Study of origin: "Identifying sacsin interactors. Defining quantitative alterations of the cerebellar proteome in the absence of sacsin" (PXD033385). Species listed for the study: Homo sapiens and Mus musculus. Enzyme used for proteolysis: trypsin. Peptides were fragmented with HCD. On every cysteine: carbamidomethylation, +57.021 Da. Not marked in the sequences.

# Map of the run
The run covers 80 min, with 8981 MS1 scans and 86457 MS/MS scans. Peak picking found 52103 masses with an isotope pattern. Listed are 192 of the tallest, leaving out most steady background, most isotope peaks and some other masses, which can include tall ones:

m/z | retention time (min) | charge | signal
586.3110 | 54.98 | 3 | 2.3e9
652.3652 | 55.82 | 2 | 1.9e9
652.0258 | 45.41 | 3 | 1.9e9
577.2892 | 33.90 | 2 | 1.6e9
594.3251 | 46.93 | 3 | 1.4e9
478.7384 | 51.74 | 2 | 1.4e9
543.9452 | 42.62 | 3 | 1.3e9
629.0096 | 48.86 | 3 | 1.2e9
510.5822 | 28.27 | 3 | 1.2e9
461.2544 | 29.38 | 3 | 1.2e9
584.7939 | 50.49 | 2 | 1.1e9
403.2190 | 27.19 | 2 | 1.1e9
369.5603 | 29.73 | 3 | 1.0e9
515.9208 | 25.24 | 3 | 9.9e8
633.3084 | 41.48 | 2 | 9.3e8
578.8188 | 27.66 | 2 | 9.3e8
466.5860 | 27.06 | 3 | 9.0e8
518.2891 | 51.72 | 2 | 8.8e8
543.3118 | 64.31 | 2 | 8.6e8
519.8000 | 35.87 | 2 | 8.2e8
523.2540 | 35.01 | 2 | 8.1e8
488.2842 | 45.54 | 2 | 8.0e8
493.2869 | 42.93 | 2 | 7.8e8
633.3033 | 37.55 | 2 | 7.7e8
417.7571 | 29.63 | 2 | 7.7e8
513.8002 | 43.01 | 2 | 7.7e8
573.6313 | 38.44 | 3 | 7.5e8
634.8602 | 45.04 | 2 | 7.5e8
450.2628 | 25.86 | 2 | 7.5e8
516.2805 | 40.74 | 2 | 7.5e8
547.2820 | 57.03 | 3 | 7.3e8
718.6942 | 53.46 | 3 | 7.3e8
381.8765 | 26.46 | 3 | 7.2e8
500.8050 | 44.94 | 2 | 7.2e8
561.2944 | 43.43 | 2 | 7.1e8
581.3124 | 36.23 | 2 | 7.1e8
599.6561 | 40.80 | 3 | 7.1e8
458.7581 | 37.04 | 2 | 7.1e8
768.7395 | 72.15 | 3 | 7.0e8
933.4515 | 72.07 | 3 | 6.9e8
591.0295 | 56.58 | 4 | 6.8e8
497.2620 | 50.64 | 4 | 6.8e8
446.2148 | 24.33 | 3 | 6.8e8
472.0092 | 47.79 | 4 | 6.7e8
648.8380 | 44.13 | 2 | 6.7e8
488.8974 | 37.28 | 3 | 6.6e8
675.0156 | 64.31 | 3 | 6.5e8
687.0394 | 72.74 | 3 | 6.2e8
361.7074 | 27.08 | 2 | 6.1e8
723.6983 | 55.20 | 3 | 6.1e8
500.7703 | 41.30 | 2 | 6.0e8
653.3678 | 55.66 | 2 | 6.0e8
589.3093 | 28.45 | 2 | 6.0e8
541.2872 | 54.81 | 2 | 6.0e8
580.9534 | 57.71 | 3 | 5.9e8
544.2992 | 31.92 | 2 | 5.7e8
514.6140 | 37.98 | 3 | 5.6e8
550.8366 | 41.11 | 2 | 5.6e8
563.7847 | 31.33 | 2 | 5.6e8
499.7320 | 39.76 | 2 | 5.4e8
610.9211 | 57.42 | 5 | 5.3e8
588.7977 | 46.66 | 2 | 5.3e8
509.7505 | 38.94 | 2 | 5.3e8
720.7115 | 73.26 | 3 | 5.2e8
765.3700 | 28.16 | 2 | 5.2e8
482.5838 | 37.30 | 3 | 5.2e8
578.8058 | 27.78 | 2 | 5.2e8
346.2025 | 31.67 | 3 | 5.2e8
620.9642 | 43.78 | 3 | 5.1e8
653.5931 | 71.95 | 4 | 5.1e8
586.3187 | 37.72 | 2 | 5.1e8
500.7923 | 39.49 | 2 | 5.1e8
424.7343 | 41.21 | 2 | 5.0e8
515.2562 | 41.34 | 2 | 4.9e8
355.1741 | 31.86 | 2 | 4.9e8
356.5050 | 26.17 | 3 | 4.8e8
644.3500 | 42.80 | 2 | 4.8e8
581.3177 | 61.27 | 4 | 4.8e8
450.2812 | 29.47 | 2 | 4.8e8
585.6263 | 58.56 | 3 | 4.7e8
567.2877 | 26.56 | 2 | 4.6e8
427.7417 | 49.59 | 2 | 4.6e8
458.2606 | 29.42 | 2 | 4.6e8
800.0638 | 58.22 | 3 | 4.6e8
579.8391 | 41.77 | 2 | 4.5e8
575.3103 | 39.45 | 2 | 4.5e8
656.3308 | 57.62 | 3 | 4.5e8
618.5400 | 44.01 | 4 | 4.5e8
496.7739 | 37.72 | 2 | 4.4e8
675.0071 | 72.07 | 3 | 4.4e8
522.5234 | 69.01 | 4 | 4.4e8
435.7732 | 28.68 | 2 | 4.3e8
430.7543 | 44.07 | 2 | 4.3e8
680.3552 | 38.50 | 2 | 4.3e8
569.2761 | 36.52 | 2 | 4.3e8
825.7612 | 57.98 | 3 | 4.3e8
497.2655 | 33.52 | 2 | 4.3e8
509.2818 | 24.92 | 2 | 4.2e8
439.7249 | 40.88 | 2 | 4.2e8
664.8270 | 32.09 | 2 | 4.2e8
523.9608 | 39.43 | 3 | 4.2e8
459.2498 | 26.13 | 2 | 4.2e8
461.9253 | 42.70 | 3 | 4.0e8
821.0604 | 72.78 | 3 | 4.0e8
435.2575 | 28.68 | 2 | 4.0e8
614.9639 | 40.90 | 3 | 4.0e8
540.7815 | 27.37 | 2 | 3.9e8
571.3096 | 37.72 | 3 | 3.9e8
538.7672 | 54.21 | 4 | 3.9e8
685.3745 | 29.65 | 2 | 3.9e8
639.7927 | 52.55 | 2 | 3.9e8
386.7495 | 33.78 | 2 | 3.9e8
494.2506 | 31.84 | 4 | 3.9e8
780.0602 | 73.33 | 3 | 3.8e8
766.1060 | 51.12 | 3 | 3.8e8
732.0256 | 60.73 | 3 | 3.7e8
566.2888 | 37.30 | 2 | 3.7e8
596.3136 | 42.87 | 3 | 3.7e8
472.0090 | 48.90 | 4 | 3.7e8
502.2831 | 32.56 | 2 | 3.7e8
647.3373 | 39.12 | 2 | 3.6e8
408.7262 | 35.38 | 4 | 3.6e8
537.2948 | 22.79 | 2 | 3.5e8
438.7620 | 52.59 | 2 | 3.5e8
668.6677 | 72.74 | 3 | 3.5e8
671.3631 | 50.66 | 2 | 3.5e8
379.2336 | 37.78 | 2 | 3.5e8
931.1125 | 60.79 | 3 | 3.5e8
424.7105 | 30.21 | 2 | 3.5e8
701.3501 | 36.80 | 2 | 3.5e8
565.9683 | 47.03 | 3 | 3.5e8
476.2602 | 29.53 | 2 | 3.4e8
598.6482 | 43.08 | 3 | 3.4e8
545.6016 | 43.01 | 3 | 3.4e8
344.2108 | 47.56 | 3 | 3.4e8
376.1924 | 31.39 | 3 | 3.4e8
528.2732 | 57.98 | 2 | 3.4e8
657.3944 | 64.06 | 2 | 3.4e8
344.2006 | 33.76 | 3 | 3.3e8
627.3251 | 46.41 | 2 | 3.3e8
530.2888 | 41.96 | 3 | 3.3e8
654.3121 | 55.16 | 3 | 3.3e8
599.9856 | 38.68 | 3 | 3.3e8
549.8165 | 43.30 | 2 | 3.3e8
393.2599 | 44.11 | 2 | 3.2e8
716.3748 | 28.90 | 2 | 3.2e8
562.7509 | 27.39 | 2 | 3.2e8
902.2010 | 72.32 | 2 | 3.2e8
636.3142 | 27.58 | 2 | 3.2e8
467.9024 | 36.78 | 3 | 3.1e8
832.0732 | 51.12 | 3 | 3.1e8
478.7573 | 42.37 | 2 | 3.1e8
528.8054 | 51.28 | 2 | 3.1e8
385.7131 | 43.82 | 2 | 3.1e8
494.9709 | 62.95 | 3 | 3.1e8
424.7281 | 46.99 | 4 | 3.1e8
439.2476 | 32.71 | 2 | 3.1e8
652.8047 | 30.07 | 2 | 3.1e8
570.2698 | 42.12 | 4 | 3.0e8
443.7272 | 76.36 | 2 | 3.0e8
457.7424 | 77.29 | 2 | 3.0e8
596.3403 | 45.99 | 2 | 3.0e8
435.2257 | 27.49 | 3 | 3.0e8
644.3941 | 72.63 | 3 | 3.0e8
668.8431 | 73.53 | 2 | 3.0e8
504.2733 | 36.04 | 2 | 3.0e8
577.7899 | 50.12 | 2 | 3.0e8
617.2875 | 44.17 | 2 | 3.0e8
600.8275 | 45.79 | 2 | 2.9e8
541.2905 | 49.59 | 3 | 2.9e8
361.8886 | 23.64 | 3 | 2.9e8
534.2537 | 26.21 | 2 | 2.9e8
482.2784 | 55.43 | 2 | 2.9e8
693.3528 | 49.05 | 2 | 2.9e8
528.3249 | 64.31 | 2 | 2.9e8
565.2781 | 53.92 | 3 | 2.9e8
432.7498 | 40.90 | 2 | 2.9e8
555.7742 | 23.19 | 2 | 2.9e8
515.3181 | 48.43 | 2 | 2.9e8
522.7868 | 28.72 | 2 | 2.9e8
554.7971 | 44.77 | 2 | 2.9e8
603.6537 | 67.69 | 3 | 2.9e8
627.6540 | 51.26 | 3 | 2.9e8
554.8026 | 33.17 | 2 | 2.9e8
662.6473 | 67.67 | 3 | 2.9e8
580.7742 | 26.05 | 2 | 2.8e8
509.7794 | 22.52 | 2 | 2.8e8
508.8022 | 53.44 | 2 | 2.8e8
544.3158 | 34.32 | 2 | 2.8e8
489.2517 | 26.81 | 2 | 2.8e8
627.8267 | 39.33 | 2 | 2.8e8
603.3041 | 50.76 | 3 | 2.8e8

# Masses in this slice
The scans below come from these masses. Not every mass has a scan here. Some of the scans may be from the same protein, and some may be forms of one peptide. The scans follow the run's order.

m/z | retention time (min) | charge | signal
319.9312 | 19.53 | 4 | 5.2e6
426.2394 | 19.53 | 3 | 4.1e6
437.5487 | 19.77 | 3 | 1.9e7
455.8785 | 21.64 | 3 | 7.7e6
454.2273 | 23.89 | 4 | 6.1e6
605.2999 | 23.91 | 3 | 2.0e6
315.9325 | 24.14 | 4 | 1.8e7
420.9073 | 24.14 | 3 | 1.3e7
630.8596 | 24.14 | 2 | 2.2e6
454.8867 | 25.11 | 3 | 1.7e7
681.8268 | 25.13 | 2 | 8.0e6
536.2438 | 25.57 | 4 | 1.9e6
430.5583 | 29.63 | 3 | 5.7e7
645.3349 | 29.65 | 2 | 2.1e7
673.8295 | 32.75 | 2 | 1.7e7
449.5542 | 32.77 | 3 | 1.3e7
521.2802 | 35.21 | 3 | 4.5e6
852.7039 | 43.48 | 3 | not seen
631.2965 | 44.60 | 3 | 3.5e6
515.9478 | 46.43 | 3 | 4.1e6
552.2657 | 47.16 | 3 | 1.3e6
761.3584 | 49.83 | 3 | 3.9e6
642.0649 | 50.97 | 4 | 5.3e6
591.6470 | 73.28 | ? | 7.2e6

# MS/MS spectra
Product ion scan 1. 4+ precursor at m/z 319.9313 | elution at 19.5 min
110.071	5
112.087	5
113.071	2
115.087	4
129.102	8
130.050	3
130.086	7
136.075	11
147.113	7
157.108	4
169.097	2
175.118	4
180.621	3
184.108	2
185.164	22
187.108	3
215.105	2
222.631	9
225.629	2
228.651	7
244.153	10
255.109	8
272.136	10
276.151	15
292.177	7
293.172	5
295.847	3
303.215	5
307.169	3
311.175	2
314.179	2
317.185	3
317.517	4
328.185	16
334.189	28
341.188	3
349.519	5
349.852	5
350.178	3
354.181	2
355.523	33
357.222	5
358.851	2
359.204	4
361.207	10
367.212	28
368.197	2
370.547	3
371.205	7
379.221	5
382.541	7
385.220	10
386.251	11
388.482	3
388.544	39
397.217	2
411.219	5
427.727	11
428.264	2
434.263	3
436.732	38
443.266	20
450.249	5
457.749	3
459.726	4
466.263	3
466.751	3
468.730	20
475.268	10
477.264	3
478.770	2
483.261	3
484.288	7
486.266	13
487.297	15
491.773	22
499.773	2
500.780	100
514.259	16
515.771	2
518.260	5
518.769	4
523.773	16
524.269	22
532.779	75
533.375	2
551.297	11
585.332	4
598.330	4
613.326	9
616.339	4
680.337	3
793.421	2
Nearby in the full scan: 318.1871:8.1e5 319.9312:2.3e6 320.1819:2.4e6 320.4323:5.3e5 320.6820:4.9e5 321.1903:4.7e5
Candidate sequences:
#1 LVDRLETM(ox)RK [0.99]
Peak identities: 112.09 (Imm-R-NH3), 129.10 (y1-H2O), 130.09 (y1-NH3), 147.11 (y1), 185.16 (a2), 225.63 (y3^2), 244.15 (y4-CH4SO^2), 276.15 (y4^2), 303.22 (y2), 317.19 (y7^3), 328.19 (b3), 355.52 (y8^3), 371.21 (internal VDR), 385.22 (internal DRL), 386.25 (y3-CH4SO), 388.54 (y9^3), 397.22 (y6^2), 443.27 (y7-CH4SO^2), 450.25 (y3), 466.26 (y7-H2O^2), 466.75 (y7-NH3^2), 475.27 (y7^2), 484.29 (b4), 487.30 (y4-CH4SO), 500.78 (y8-CH4SO^2), 514.26 (internal DRLE), 523.77 (y8-H2O^2), 524.27 (y8-NH3^2), 532.78 (y8^2), 551.30 (y4), 616.34 (y5-CH4SO), 680.34 (y5), 793.42 (y6)

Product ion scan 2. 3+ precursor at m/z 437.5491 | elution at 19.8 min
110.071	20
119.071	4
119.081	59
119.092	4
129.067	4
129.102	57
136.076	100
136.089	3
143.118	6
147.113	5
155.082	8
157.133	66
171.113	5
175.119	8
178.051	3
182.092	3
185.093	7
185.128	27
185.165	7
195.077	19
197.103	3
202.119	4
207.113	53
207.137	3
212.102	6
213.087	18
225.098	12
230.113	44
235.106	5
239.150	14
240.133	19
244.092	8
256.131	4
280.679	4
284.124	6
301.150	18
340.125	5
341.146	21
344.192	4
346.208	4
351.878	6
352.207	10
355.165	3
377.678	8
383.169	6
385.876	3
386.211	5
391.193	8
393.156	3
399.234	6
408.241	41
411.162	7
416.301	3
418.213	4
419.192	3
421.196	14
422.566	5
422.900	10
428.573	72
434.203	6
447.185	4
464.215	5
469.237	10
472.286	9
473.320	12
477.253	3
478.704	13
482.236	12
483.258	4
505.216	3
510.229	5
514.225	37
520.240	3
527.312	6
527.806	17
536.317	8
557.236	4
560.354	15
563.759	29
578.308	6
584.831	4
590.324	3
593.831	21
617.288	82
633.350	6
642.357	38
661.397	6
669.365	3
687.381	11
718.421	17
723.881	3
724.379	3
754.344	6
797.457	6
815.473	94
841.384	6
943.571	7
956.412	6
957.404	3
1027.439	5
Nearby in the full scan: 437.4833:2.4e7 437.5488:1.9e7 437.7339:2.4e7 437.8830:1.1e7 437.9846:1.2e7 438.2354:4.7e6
Candidate sequences:
#1 ALVADSHPESER [0.99]
Peak identities: 110.07 (Imm-H), 157.13 (a2), 175.12 (y1), 185.13 (b2), 340.13 (internal DSH), 377.68 (y6^2), 391.19 (y3), 411.16 (internal ADSH), 421.20 (y7^2), 478.70 (y8^2), 505.22 (y9-H2O^2), 514.23 (y9^2), 520.24 (y4), 563.76 (y10^2), 617.29 (y5), 754.34 (y6), 841.38 (y7), 956.41 (y8), 1027.44 (y9)
Apparently also in the isolation window: TQAYPDQKPGTSGLRK [z=4] - 147.11 (y1), 230.11 (b2), 301.15 (b3), 416.30 (y3), 464.22 (b4), 473.32 (y4), 560.35 (y5), 661.40 (y6), 718.42 (y7), 815.47 (y8), 943.57 (y9)

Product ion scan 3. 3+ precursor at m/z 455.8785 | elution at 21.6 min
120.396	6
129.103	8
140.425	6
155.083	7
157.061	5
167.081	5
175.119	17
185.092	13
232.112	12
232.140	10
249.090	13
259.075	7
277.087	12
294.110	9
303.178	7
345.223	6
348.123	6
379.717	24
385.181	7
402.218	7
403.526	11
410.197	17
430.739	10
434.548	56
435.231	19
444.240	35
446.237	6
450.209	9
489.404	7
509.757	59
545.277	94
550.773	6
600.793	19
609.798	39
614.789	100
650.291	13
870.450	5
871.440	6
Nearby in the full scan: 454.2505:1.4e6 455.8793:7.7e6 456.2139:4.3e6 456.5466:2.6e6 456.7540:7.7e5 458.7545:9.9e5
Candidate sequences:
#1 M(ox)EAMEQERIGR [0.99]
Peak identities: 175.12 (y1), 232.14 (y2), 249.09 (a2), 259.08 (b2-H2O), 277.09 (b2), 345.22 (y3), 348.12 (b3), 379.72 (y6^2), 434.55 (precursor-CH4SO^3), 435.23 (y7-H2O^2), 444.24 (y7^2), 450.21 (precursor-NH3^3), 509.76 (y8^2), 545.28 (y9^2), 600.79 (y10-H2O^2), 609.80 (y10^2), 870.45 (y7-NH3)

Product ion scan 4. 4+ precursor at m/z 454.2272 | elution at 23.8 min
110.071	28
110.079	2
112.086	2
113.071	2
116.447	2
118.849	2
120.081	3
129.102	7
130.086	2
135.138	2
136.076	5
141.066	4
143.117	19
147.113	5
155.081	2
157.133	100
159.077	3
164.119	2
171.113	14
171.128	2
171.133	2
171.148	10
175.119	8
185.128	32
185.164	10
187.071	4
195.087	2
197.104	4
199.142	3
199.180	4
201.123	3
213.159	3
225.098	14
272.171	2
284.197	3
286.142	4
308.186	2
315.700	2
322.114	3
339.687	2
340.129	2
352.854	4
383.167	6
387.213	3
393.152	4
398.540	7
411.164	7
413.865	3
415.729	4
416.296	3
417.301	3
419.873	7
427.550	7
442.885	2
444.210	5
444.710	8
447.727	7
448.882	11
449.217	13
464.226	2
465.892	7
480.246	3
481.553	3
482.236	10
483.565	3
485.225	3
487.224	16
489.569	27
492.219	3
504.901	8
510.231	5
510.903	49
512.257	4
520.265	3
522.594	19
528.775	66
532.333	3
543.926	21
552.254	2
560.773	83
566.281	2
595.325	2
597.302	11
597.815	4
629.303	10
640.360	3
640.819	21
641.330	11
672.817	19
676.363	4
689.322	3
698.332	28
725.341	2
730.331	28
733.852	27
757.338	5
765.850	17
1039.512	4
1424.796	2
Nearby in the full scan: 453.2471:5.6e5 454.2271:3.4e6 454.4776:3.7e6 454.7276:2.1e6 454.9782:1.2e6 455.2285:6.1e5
Compared with scan 2, this peptide measures about 503.25 Da heavier. The peaks in common include scan 2's b2 and y1. Shifted by that mass, divided by the ion's charge: scan 2's y6^2 to 629.30 (y10^2 here), y7^2 to 672.82 (y11^2 here), y8^2 to 730.33 (y12^2 here), y9^2 to 765.85 (y13^2 here).
Candidate sequences:
#1 ALVADSHPESERISM(ox)R [0.99]
Peak identities: 110.07 (Imm-H), 112.09 (Imm-R-NH3), 143.12 (internal VA-CO), 157.13 (a2), 159.08 (internal AD-CO), 171.11 (internal VA), 175.12 (y1), 185.13 (b2), 185.16 (internal LV-CO), 187.07 (internal AD), 197.10 (internal SH-CO), 201.12 (internal IS), 213.16 (internal LV), 225.10 (internal SH), 284.20 (b3), 286.14 (internal VAD), 339.69 (y5^2), 411.16 (internal ADSH), 415.73 (y7-CH4SO^2), 419.87 (y10^3), 447.73 (y7^2), 448.88 (y11^3), 449.22 (y11^3 13C), 487.22 (y12^3), 510.90 (y13^3), 528.78 (y9-CH4SO^2), 543.93 (y14^3), 560.77 (y9^2), 597.30 (y10-CH4SO^2), 629.30 (y10^2), 640.82 (y11-CH4SO^2), 672.82 (y11^2), 698.33 (y12-CH4SO^2), 730.33 (y12^2), 733.85 (y13-CH4SO^2), 757.34 (y13-NH3^2), 765.85 (y13^2)

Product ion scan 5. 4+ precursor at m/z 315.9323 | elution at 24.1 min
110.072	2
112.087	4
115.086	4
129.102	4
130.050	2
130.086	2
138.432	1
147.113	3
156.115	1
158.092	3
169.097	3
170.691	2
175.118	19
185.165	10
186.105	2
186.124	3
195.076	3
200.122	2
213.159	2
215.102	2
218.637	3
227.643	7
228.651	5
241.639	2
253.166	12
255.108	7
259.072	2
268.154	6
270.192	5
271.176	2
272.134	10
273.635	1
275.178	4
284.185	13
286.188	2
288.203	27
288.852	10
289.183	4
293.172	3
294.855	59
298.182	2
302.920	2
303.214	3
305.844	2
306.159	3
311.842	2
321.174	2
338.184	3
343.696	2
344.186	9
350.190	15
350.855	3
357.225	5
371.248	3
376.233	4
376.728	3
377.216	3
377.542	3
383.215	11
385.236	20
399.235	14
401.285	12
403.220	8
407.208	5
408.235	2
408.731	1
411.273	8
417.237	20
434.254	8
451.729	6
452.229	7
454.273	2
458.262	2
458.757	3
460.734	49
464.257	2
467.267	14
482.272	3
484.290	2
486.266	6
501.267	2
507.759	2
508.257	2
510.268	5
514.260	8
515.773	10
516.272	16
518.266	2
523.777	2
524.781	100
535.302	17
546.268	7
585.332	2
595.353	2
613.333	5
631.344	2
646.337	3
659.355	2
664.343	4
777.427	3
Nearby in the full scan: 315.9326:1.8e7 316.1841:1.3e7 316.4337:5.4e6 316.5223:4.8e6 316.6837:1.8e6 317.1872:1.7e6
Relative to scan 1, the neutral mass is about 16.00 Da lighter. The peaks in common include scan 1's b4, y1 and y2. Shifted by that mass, divided by the ion's charge: scan 1's y3 to 434.25, y4 to 535.30, y4^2 to 268.15, y5 to 664.34, y6 to 777.43.
Candidate sequences:
#1 LVDRLETMRK [0.99]
Peak identities: 112.09 (Imm-R-NH3), 129.10 (y1-H2O), 130.09 (y1-NH3), 147.11 (y1), 185.17 (a2), 213.16 (b2), 268.15 (y4^2), 286.19 (y2-NH3), 303.21 (y2), 350.19 (y8^3), 383.22 (y9^3), 399.24 (internal RLE), 434.25 (y3), 458.26 (y7-H2O^2), 458.76 (y7-NH3^2), 467.27 (y7^2), 484.29 (b4), 514.26 (internal DRLE), 515.77 (y8-H2O^2), 516.27 (y8-NH3^2), 524.78 (y8^2), 535.30 (y4), 646.34 (y5-H2O), 664.34 (y5), 777.43 (y6)

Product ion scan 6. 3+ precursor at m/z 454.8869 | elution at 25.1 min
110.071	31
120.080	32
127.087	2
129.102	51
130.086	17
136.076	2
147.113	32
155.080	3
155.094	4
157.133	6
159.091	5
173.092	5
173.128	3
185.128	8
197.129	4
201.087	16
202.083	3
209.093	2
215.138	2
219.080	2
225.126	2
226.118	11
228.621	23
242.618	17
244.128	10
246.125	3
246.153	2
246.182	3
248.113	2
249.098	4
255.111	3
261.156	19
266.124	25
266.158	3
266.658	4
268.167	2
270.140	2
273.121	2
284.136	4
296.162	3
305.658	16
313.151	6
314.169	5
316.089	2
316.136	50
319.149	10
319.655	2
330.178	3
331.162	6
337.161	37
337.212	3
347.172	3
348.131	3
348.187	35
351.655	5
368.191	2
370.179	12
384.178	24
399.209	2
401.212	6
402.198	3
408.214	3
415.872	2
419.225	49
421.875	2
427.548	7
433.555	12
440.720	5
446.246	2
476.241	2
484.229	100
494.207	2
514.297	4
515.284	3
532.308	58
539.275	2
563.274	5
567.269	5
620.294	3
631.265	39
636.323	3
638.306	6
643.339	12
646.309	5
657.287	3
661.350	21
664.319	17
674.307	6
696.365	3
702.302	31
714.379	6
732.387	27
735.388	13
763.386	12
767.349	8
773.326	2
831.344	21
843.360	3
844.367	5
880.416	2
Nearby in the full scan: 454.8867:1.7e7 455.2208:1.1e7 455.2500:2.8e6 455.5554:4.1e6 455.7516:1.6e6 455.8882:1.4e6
Candidate sequences:
#1 HQAFM(ox)AELASNK [0.99]
Peak identities: 110.07 (Imm-H), 120.08 (Imm-F), 129.10 (y1-H2O), 130.09 (y1-NH3), 147.11 (y1), 157.13 (internal LA-CO), 173.09 (internal AE-CO), 185.13 (internal LA), 201.09 (internal AE), 202.08 (internal SN), 219.08 (internal M(ox)A), 242.62 (b4^2), 244.13 (y2-NH3), 248.11 (b2-H2O), 249.10 (b2-NH3), 261.16 (y2), 266.12 (b2), 266.66 (y5^2), 273.12 (internal ASN), 296.16 (internal AEL-H2O), 314.17 (internal AEL), 316.14 (b5^2), 319.15 (b3-H2O), 330.18 (y3-H2O), 331.16 (y3-NH3), 337.16 (b3), 347.17 (internal QAF), 348.19 (y3), 351.66 (b6^2), 401.21 (y4-H2O), 402.20 (y4-NH3), 419.23 (y4), 433.56 (precursor-CH4SO^3), 484.23 (b4), 494.21 (internal QAFM(ox)), 514.30 (y5-H2O), 515.28 (y5-NH3), 532.31 (y5), 567.27 (b5-CH4SO), 631.27 (b5), 638.31 (b6-CH4SO), 643.34 (y6-H2O), 661.35 (y6), 674.31 (a6), 702.30 (b6), 714.38 (y7-H2O), 732.39 (y7), 767.35 (b7-CH4SO), 831.34 (b7)

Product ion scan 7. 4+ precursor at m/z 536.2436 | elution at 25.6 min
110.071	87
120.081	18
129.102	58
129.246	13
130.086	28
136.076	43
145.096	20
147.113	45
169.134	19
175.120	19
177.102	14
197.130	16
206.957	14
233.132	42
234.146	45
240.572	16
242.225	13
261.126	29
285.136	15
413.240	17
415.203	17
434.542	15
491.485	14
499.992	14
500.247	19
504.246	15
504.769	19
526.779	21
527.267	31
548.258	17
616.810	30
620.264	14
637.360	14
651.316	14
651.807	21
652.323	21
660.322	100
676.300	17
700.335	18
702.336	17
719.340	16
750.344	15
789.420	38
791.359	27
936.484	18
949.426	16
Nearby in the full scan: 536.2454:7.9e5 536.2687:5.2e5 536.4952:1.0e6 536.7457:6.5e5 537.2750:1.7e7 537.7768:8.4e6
Candidate sequences:
#1 M(ox)LTAQDM(ox)SYDEARNLHSK [0.90]
Peak identities: 110.07 (Imm-H), 129.10 (y1-H2O), 130.09 (y1-NH3), 136.08 (Imm-Y), 147.11 (y1), 177.10 (y3-H2O^2), 197.13 (b2-CH4SO), 233.13 (a2), 234.15 (y2), 261.13 (b2), 413.24 (y7^2), 415.20 (b4-H2O), 616.81 (y10^2), 651.32 (y11-H2O^2), 651.81 (y11-NH3^2), 660.32 (y11^2), 676.30 (b6), 791.36 (y13^2)

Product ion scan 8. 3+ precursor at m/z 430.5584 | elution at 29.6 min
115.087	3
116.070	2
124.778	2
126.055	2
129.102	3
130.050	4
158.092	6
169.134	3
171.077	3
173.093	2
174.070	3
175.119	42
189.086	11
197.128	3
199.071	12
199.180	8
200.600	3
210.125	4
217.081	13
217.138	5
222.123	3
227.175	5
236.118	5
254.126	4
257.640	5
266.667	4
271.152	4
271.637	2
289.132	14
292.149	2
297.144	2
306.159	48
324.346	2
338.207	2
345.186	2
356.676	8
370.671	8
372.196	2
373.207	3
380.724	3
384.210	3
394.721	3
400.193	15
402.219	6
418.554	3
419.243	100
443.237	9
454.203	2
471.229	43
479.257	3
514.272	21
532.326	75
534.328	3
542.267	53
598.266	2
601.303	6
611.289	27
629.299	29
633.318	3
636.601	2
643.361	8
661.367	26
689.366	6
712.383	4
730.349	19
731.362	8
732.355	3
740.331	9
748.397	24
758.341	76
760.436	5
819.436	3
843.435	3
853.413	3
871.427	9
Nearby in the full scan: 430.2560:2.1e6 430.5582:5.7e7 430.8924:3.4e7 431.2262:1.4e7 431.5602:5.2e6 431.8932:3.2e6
Candidate sequences:
#1 NREAASELLMR [0.99]
Peak identities: 158.09 (y1-NH3), 175.12 (y1), 189.09 (internal SE-CO), 199.07 (internal SE-H2O), 199.18 (internal LL-CO), 200.60 (b3^2), 210.13 (y3^2), 217.08 (internal SE), 227.18 (internal LL), 236.12 (b4^2), 254.13 (b2-NH3), 266.67 (y4^2), 271.15 (b2), 271.64 (b5^2), 289.13 (y2-NH3), 306.16 (y2), 370.67 (b7-H2O^2), 372.20 (a3), 400.19 (b3), 402.22 (y3-NH3), 419.24 (y3), 443.24 (a4), 454.20 (b4-NH3), 471.23 (b4), 514.27 (a5), 532.33 (y4), 542.27 (b5), 601.30 (a6), 611.29 (b6-H2O), 629.30 (b6), 643.36 (y5-H2O), 661.37 (y5), 730.35 (a7), 740.33 (b7-H2O), 748.40 (y6), 758.34 (b7), 819.44 (y7), 843.44 (a8), 853.41 (b8-H2O), 871.43 (b8)

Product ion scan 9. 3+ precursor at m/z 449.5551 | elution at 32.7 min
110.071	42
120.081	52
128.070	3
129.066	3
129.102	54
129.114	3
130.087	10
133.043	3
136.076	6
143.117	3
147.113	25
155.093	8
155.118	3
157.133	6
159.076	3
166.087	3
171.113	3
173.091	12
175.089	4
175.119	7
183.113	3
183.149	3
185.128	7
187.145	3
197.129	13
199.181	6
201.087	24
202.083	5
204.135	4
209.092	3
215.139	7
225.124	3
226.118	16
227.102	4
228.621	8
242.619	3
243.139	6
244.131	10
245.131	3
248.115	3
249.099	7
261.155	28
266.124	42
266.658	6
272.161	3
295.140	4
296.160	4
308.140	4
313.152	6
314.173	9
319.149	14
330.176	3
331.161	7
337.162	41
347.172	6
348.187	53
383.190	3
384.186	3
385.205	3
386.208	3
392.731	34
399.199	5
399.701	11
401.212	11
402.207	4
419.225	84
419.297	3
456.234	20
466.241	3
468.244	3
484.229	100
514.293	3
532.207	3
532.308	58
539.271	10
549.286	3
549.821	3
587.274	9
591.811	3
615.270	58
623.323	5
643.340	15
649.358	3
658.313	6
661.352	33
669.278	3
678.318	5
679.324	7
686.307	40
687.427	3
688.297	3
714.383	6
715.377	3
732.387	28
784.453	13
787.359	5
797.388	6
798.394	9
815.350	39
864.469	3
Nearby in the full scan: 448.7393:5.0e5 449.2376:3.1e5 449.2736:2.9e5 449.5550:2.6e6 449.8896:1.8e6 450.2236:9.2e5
Compared with scan 6, this peptide measures about 16.00 Da lighter. Shared peaks include that scan's y1, y2, y3, y4, y5, y5^2, y6 and y7. Shifted by that mass, divided by the ion's charge: scan 6's b5 to 615.27, b5^2 to 308.14, b6 to 686.31, b7 to 815.35.
Candidate sequences:
#1 HQAFMAELASNK [0.99]
Peak identities: 110.07 (Imm-H), 120.08 (Imm-F), 129.10 (y1-H2O), 130.09 (y1-NH3), 147.11 (y1), 157.13 (internal LA-CO), 159.08 (internal AS), 173.09 (internal AE-CO), 185.13 (internal LA), 201.09 (internal AE), 202.08 (internal SN), 242.62 (b4^2), 244.13 (y2-NH3), 248.12 (b2-H2O), 249.10 (b2-NH3), 261.16 (y2), 266.12 (b2), 266.66 (y5^2), 272.16 (internal LAS), 296.16 (internal AEL-H2O), 308.14 (b5^2), 314.17 (internal AEL), 319.15 (b3-H2O), 330.18 (y3-H2O), 331.16 (y3-NH3), 337.16 (b3), 347.17 (internal QAF), 348.19 (y3), 385.21 (internal AELA), 401.21 (y4-H2O), 419.23 (y4), 456.23 (a4), 484.23 (b4), 514.29 (y5-H2O), 532.31 (y5), 587.27 (a5), 615.27 (b5), 643.34 (y6-H2O), 658.31 (a6), 661.35 (y6), 669.28 (b6-NH3), 686.31 (b6), 714.38 (y7-H2O), 732.39 (y7), 787.36 (a7), 815.35 (b7)

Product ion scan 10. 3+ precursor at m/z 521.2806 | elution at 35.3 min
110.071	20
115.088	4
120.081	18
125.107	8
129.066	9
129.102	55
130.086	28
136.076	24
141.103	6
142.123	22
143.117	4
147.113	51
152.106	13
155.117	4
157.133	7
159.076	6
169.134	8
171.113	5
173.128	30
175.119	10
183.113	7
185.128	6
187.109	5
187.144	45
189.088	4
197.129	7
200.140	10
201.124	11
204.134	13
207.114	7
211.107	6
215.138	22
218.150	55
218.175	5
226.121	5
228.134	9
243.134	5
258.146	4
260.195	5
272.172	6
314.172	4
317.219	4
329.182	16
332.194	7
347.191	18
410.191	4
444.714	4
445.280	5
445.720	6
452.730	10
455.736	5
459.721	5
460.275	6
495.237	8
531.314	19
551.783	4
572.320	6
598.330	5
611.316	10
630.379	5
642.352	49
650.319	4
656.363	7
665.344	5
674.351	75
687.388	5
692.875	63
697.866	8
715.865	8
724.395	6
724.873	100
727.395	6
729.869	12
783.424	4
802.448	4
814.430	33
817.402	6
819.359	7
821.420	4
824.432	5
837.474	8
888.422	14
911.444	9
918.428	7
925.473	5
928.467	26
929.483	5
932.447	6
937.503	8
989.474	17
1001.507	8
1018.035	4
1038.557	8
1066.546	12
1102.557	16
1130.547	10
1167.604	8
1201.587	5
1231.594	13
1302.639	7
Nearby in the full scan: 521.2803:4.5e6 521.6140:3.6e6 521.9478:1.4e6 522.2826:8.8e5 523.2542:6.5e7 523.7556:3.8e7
Candidate sequences:
#1 LTGM(ox)ERDLVAIEAK [0.99]
Peak identities: 129.10 (y1-H2O), 130.09 (y1-NH3), 147.11 (y1), 187.14 (a2), 197.13 (b2-H2O), 200.14 (y2-H2O), 201.12 (y2-NH3), 215.14 (b2), 218.15 (y2), 314.17 (internal AIE), 329.18 (y3-H2O), 347.19 (y3), 410.19 (b7^2), 460.28 (y4), 531.31 (y5), 551.78 (b10^2), 572.32 (y10^2), 630.38 (y6), 642.35 (y12-CH4SO^2), 665.34 (y12-H2O^2), 674.35 (y12^2), 692.88 (y13-CH4SO^2), 715.87 (y13-H2O^2), 724.87 (y13^2), 819.36 (b7), 932.45 (b8), 1038.56 (b10-CH4SO), 1102.56 (b10)

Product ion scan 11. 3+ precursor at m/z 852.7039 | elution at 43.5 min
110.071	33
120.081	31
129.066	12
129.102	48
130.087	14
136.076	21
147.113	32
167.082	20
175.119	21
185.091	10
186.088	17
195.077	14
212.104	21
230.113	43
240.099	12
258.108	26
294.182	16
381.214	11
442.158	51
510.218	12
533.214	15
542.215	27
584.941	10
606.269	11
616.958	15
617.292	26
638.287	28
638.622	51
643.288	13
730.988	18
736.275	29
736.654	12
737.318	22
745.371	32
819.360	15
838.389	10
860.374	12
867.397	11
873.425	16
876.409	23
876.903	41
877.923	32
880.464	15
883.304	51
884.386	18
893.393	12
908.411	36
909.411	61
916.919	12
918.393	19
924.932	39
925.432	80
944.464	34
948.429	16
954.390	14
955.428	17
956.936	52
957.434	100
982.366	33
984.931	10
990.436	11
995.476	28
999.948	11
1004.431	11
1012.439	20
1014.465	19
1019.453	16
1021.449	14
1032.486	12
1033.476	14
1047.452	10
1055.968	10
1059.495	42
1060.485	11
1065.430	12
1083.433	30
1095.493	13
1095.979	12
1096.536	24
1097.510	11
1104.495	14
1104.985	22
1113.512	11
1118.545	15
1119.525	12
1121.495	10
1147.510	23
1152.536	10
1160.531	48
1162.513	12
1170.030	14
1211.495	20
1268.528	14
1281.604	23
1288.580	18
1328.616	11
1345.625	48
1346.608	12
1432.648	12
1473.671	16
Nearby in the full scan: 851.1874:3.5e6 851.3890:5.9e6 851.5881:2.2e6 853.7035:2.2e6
Candidate sequences:
#1 MRDMGEM(diox)VTQGQTDAQYM(ox)FLR [0.50]
#2 MRDM(diox)GEMVTQGQTDAQYM(ox)FLR [0.20]
#3 M(diox)RDMGEMVTQGQTDAQYM(ox)FLR [0.15]
Too few site-determining ions to place the modification firmly.
Peak identities for the leading candidate: 120.08 (Imm-F), 136.08 (Imm-Y), 175.12 (y1), 442.16 (b7^2), 533.21 (b9-H2O^2), 542.22 (b9^2), 745.37 (y5), 873.43 (y6), 880.46 (y7-CH4SO), 883.30 (b7), 944.46 (y7), 982.37 (b8), 1059.50 (y8), 1065.43 (b9-H2O), 1083.43 (b9), 1096.54 (y9-CH4SO), 1160.53 (y9), 1211.50 (b10), 1268.53 (b11), 1288.58 (y10), 1328.62 (y11-NH3), 1345.63 (y11), 1473.67 (y12)

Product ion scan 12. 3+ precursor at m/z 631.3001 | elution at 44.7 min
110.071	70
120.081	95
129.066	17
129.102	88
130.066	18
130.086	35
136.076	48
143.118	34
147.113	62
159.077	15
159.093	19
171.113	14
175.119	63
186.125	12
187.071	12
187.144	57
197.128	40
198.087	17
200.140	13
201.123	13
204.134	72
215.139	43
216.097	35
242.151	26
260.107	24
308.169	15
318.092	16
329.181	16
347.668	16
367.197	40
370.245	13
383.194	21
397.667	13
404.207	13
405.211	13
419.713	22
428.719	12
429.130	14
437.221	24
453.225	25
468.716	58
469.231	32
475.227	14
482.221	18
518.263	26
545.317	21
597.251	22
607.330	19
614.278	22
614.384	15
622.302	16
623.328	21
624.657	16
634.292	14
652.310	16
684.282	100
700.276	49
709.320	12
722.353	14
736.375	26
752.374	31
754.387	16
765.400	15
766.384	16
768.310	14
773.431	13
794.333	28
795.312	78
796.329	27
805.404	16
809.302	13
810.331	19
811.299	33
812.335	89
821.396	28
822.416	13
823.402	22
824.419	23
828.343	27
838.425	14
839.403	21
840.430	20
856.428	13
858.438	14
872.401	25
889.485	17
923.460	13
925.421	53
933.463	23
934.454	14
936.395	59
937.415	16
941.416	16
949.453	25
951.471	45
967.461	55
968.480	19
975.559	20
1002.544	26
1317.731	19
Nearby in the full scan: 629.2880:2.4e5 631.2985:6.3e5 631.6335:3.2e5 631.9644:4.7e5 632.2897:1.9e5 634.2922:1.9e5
Candidate sequences:
#1 W(ox)LHGLESQIQSDDYGK [0.55]
#2 WLH(ox)GLESQIQSDDYGK [0.15]
Too few site-determining ions to place the modification firmly.
Peak identities for the leading candidate: 110.07 (Imm-H), 129.10 (y1-H2O), 130.09 (y1-NH3), 136.08 (Imm-Y), 147.11 (y1), 159.09 (Imm-W), 186.13 (y2-H2O), 204.13 (y2), 308.17 (internal LHG), 318.09 (internal SDD), 329.18 (internal SQI), 367.20 (y3), 397.67 (y7-H2O^2), 453.23 (b3), 475.23 (b8-H2O^2), 482.22 (y4), 597.25 (y5), 623.33 (b5), 684.28 (y6), 752.37 (b6), 794.33 (y7-H2O), 795.31 (y7-NH3), 812.34 (y7), 821.40 (b7-H2O), 839.40 (b7), 925.42 (y8), 949.45 (b8-H2O), 967.46 (b8)

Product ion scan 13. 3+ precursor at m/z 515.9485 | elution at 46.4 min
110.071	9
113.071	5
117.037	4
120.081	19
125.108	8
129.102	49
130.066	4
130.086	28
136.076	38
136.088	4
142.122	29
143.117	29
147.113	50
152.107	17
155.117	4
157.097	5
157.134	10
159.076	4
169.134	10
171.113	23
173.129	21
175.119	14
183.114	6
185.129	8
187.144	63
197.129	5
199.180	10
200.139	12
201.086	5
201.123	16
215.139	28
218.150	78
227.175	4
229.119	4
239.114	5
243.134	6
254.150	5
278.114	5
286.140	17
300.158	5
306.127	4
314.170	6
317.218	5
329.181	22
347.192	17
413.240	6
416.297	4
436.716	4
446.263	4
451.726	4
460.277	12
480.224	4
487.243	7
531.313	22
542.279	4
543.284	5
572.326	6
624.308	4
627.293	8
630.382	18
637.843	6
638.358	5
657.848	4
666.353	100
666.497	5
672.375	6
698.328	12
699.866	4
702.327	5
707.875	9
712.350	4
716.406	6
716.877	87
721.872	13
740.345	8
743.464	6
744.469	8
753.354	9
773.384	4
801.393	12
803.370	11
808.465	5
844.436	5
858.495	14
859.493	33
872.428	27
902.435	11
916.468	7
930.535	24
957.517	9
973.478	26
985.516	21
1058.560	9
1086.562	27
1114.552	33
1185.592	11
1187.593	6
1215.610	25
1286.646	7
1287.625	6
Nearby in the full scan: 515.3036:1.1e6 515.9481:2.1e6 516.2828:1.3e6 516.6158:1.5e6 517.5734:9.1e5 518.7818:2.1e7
Relative to scan 10, the neutral mass is about 16.00 Da lighter. The peaks in common include scan 10's b2, y1, y2, y3, y4, y5, y6 and y10^2. Moved by the same mass, divided by the ion's charge: that scan's b7 to 803.37, b10 to 1086.56, y12^2 to 666.35, y13^2 to 716.88.
Candidate sequences:
#1 LTGMERDLVAIEAK [0.99]
Peak identities: 129.10 (y1-H2O), 130.09 (y1-NH3), 143.12 (internal VA-CO), 147.11 (y1), 157.13 (internal AI-CO), 159.08 (internal TG), 171.11 (internal VA), 185.13 (internal AI), 187.14 (a2), 197.13 (b2-H2O), 200.14 (y2-H2O), 201.09 (internal EA), 201.12 (y2-NH3), 215.14 (b2), 218.15 (y2), 229.12 (internal DL), 243.13 (internal IE), 254.15 (b3-H2O), 314.17 (internal AIE), 329.18 (y3-H2O), 347.19 (y3), 413.24 (internal VAIE), 460.28 (y4), 531.31 (y5), 572.33 (y10^2), 630.38 (y6), 637.84 (y11^2), 666.35 (y12^2), 707.88 (y13-H2O^2), 716.88 (y13^2), 743.46 (y7), 803.37 (b7), 858.50 (y8), 1058.56 (a10), 1086.56 (b10)

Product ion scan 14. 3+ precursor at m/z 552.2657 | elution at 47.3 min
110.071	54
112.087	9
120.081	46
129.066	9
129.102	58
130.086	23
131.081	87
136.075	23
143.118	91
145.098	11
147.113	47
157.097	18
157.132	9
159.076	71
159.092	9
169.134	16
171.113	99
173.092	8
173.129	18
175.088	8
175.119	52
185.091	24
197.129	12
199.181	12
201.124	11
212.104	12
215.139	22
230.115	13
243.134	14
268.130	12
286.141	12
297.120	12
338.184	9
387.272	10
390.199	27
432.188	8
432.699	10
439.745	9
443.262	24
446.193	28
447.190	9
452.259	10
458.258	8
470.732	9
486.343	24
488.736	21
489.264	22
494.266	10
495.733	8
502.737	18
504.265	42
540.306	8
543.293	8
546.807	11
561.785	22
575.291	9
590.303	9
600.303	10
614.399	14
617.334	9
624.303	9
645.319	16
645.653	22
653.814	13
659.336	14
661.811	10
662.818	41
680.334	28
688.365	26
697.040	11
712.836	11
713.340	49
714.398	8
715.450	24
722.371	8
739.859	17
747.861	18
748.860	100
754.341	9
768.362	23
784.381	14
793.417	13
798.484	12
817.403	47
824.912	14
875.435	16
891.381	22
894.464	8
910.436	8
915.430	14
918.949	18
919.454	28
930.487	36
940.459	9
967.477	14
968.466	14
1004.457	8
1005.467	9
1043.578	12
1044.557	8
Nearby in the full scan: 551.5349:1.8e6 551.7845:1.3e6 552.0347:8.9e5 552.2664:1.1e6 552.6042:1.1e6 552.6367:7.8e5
Candidate sequences:
#1 SAATW(ox)DERFSALER [0.90]
Peak identities: 112.09 (Imm-R-NH3), 120.08 (Imm-F), 131.08 (a2), 159.08 (b2), 159.09 (Imm-W), 175.12 (y1), 212.10 (b3-H2O), 230.12 (b3), 439.75 (y7^2), 504.27 (y8^2), 561.79 (y9^2), 653.81 (y10-H2O^2), 662.82 (y10^2), 713.34 (y11^2), 722.37 (y6), 739.86 (y12-H2O^2), 748.86 (y12^2), 784.38 (y13^2)

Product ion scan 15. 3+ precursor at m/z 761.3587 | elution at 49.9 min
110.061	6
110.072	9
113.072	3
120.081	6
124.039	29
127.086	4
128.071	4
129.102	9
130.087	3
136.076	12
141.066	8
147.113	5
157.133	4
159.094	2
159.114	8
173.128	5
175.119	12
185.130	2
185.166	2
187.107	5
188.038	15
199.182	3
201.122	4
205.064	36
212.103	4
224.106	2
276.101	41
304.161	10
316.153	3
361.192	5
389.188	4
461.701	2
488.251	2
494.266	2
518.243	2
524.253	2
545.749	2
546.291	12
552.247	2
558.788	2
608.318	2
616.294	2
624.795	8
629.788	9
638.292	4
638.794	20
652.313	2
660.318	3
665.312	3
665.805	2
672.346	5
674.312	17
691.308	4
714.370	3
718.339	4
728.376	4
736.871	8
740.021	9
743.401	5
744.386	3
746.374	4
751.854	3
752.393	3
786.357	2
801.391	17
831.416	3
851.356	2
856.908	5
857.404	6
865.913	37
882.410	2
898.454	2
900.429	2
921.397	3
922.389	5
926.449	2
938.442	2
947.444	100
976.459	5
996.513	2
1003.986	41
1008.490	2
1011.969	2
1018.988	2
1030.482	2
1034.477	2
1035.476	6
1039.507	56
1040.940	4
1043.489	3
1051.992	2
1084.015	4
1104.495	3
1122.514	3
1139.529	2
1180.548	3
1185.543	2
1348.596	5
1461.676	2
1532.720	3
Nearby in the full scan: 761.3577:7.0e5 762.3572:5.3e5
Candidate sequences:
#1 GM(ox)ALYEEEQVERIGDIEER [0.99]
Peak identities: 136.08 (Imm-Y), 141.07 (b2-CH4SO), 157.13 (internal AL-CO), 175.12 (y1), 185.13 (internal AL), 205.06 (b2), 212.10 (b3-CH4SO), 276.10 (b3), 304.16 (y2), 361.19 (a4), 389.19 (b4), 488.25 (b5-CH4SO), 494.27 (y8^2), 524.25 (a5), 546.29 (y4), 552.25 (b5), 558.79 (y9^2), 608.32 (y10^2), 672.35 (y11^2), 718.34 (y6), 736.87 (y12^2), 740.02 (precursor-CH4SO^3), 801.39 (y13^2), 831.42 (y7), 856.91 (y14-H2O^2), 857.40 (y14-NH3^2), 865.91 (y14^2), 938.44 (y15-H2O^2), 947.44 (y15^2), 1003.99 (y16^2), 1039.51 (y17^2)

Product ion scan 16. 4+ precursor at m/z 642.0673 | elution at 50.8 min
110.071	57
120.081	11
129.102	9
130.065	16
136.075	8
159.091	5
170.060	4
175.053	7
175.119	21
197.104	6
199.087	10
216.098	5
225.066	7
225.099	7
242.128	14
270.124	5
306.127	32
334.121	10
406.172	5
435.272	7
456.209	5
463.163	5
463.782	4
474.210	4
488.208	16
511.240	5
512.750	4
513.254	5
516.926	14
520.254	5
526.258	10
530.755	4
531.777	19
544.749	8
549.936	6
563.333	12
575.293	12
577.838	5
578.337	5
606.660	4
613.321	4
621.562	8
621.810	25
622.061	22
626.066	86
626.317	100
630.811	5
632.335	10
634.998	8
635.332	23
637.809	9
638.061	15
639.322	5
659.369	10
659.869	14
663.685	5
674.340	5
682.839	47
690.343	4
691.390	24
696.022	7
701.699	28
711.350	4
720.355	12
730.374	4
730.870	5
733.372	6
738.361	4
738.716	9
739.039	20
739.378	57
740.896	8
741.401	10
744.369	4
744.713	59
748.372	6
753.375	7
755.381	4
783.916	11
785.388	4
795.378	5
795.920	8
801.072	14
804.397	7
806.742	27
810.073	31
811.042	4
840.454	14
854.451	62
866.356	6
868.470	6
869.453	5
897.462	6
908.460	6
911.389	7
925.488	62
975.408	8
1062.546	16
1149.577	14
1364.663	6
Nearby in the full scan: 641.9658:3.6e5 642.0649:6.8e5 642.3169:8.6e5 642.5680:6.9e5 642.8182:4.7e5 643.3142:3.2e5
Candidate sequences:
#1 M(ox)WENRQNLLSQSHAYQQFLR [0.99]
Peak identities: 110.07 (Imm-H), 120.08 (Imm-F), 136.08 (Imm-Y), 159.09 (Imm-W), 175.12 (y1), 197.10 (internal SH-CO), 216.10 (internal SQ), 225.10 (internal SH), 270.12 (b2-CH4SO), 306.13 (a2), 334.12 (b2), 435.27 (y3), 463.16 (b3), 488.21 (b7^2), 513.25 (internal NRQN), 531.78 (y8^2), 544.75 (b8^2), 563.33 (y4), 575.29 (y9^2), 626.07 (precursor-CH4SO^4), 626.32 (precursor-CH4SO^4 13C), 630.81 (y10-NH3^2), 637.81 (precursor-NH3^4), 638.06 (precursor-NH3^4 13C), 639.32 (y10^2), 663.69 (y16^3), 682.84 (y11^2), 691.39 (y5), 701.70 (y17^3), 730.37 (y12-H2O^2), 730.87 (y12-NH3^2), 739.38 (y12^2), 744.71 (y18^3), 795.92 (y13^2), 806.74 (y19^3), 854.45 (y6), 908.46 (y7-NH3), 925.49 (y7), 975.41 (b7), 1062.55 (y8), 1149.58 (y9), 1364.66 (y11)

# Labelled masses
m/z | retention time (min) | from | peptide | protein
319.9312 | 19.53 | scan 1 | LVDRLETM(ox)RK | Rph3a
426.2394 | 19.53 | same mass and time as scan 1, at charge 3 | LVDRLETM(ox)RK | Rph3a
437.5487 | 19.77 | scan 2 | ALVADSHPESER | Sptbn1
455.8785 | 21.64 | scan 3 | M(ox)EAMEQERIGR | Rph3a
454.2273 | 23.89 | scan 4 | ALVADSHPESERISM(ox)R | Sptbn1
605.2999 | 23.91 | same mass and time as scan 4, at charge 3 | ALVADSHPESERISM(ox)R | Sptbn1
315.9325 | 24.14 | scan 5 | LVDRLETMRK | Rph3a
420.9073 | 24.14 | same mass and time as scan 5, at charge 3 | LVDRLETMRK | Rph3a
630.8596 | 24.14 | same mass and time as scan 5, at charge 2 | LVDRLETMRK | Rph3a
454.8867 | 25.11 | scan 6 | HQAFM(ox)AELASNK | Sptbn1
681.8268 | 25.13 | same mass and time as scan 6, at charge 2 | HQAFM(ox)AELASNK | Sptbn1
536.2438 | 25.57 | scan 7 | M(ox)LTAQDM(ox)SYDEARNLHSK | Sptbn1
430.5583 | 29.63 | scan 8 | NREAASELLMR | Sptbn1
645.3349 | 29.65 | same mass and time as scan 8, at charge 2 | NREAASELLMR | Sptbn1
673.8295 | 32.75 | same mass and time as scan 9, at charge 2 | HQAFMAELASNK | Sptbn1
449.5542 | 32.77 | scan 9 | HQAFMAELASNK | Sptbn1
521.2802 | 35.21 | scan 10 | LTGM(ox)ERDLVAIEAK | Sptbn1
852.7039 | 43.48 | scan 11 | MRDMGEM(diox)VTQGQTDAQYM(ox)FLR (site uncertain) | Sptbn1
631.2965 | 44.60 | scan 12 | W(ox)LHGLESQIQSDDYGK (uncertain) | Sptbn1, if the peptide is right
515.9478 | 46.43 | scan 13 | LTGMERDLVAIEAK | Sptbn1
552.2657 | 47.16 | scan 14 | SAATW(ox)DERFSALER | Sptbn1
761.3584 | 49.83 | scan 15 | GM(ox)ALYEEEQVERIGDIEER | Rph3a
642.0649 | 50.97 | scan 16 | M(ox)WENRQNLLSQSHAYQQFLR | Sptbn1
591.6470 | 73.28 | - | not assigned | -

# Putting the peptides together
- Scans 1, 3, 5 and 15: 3 peptides of Rabphilin-3A (Rph3a, P47708). These scans cover residues 64-84 and 520-538 of its 681 residues.
- Scans 2, 4, 6, 7, 8, 9, 10, 11, 13, 14 and 16: 9 peptides of Spectrin beta chain, non-erythrocytic 1 (Sptbn1, Q62261). These scans cover residues 998-1011, 1121-1141, 1157-1176, 1260-1270, 1295-1312, 1316-1327, 1657-1672 and 2065-2078 of its 2363 residues. Scan 12 may belong here too.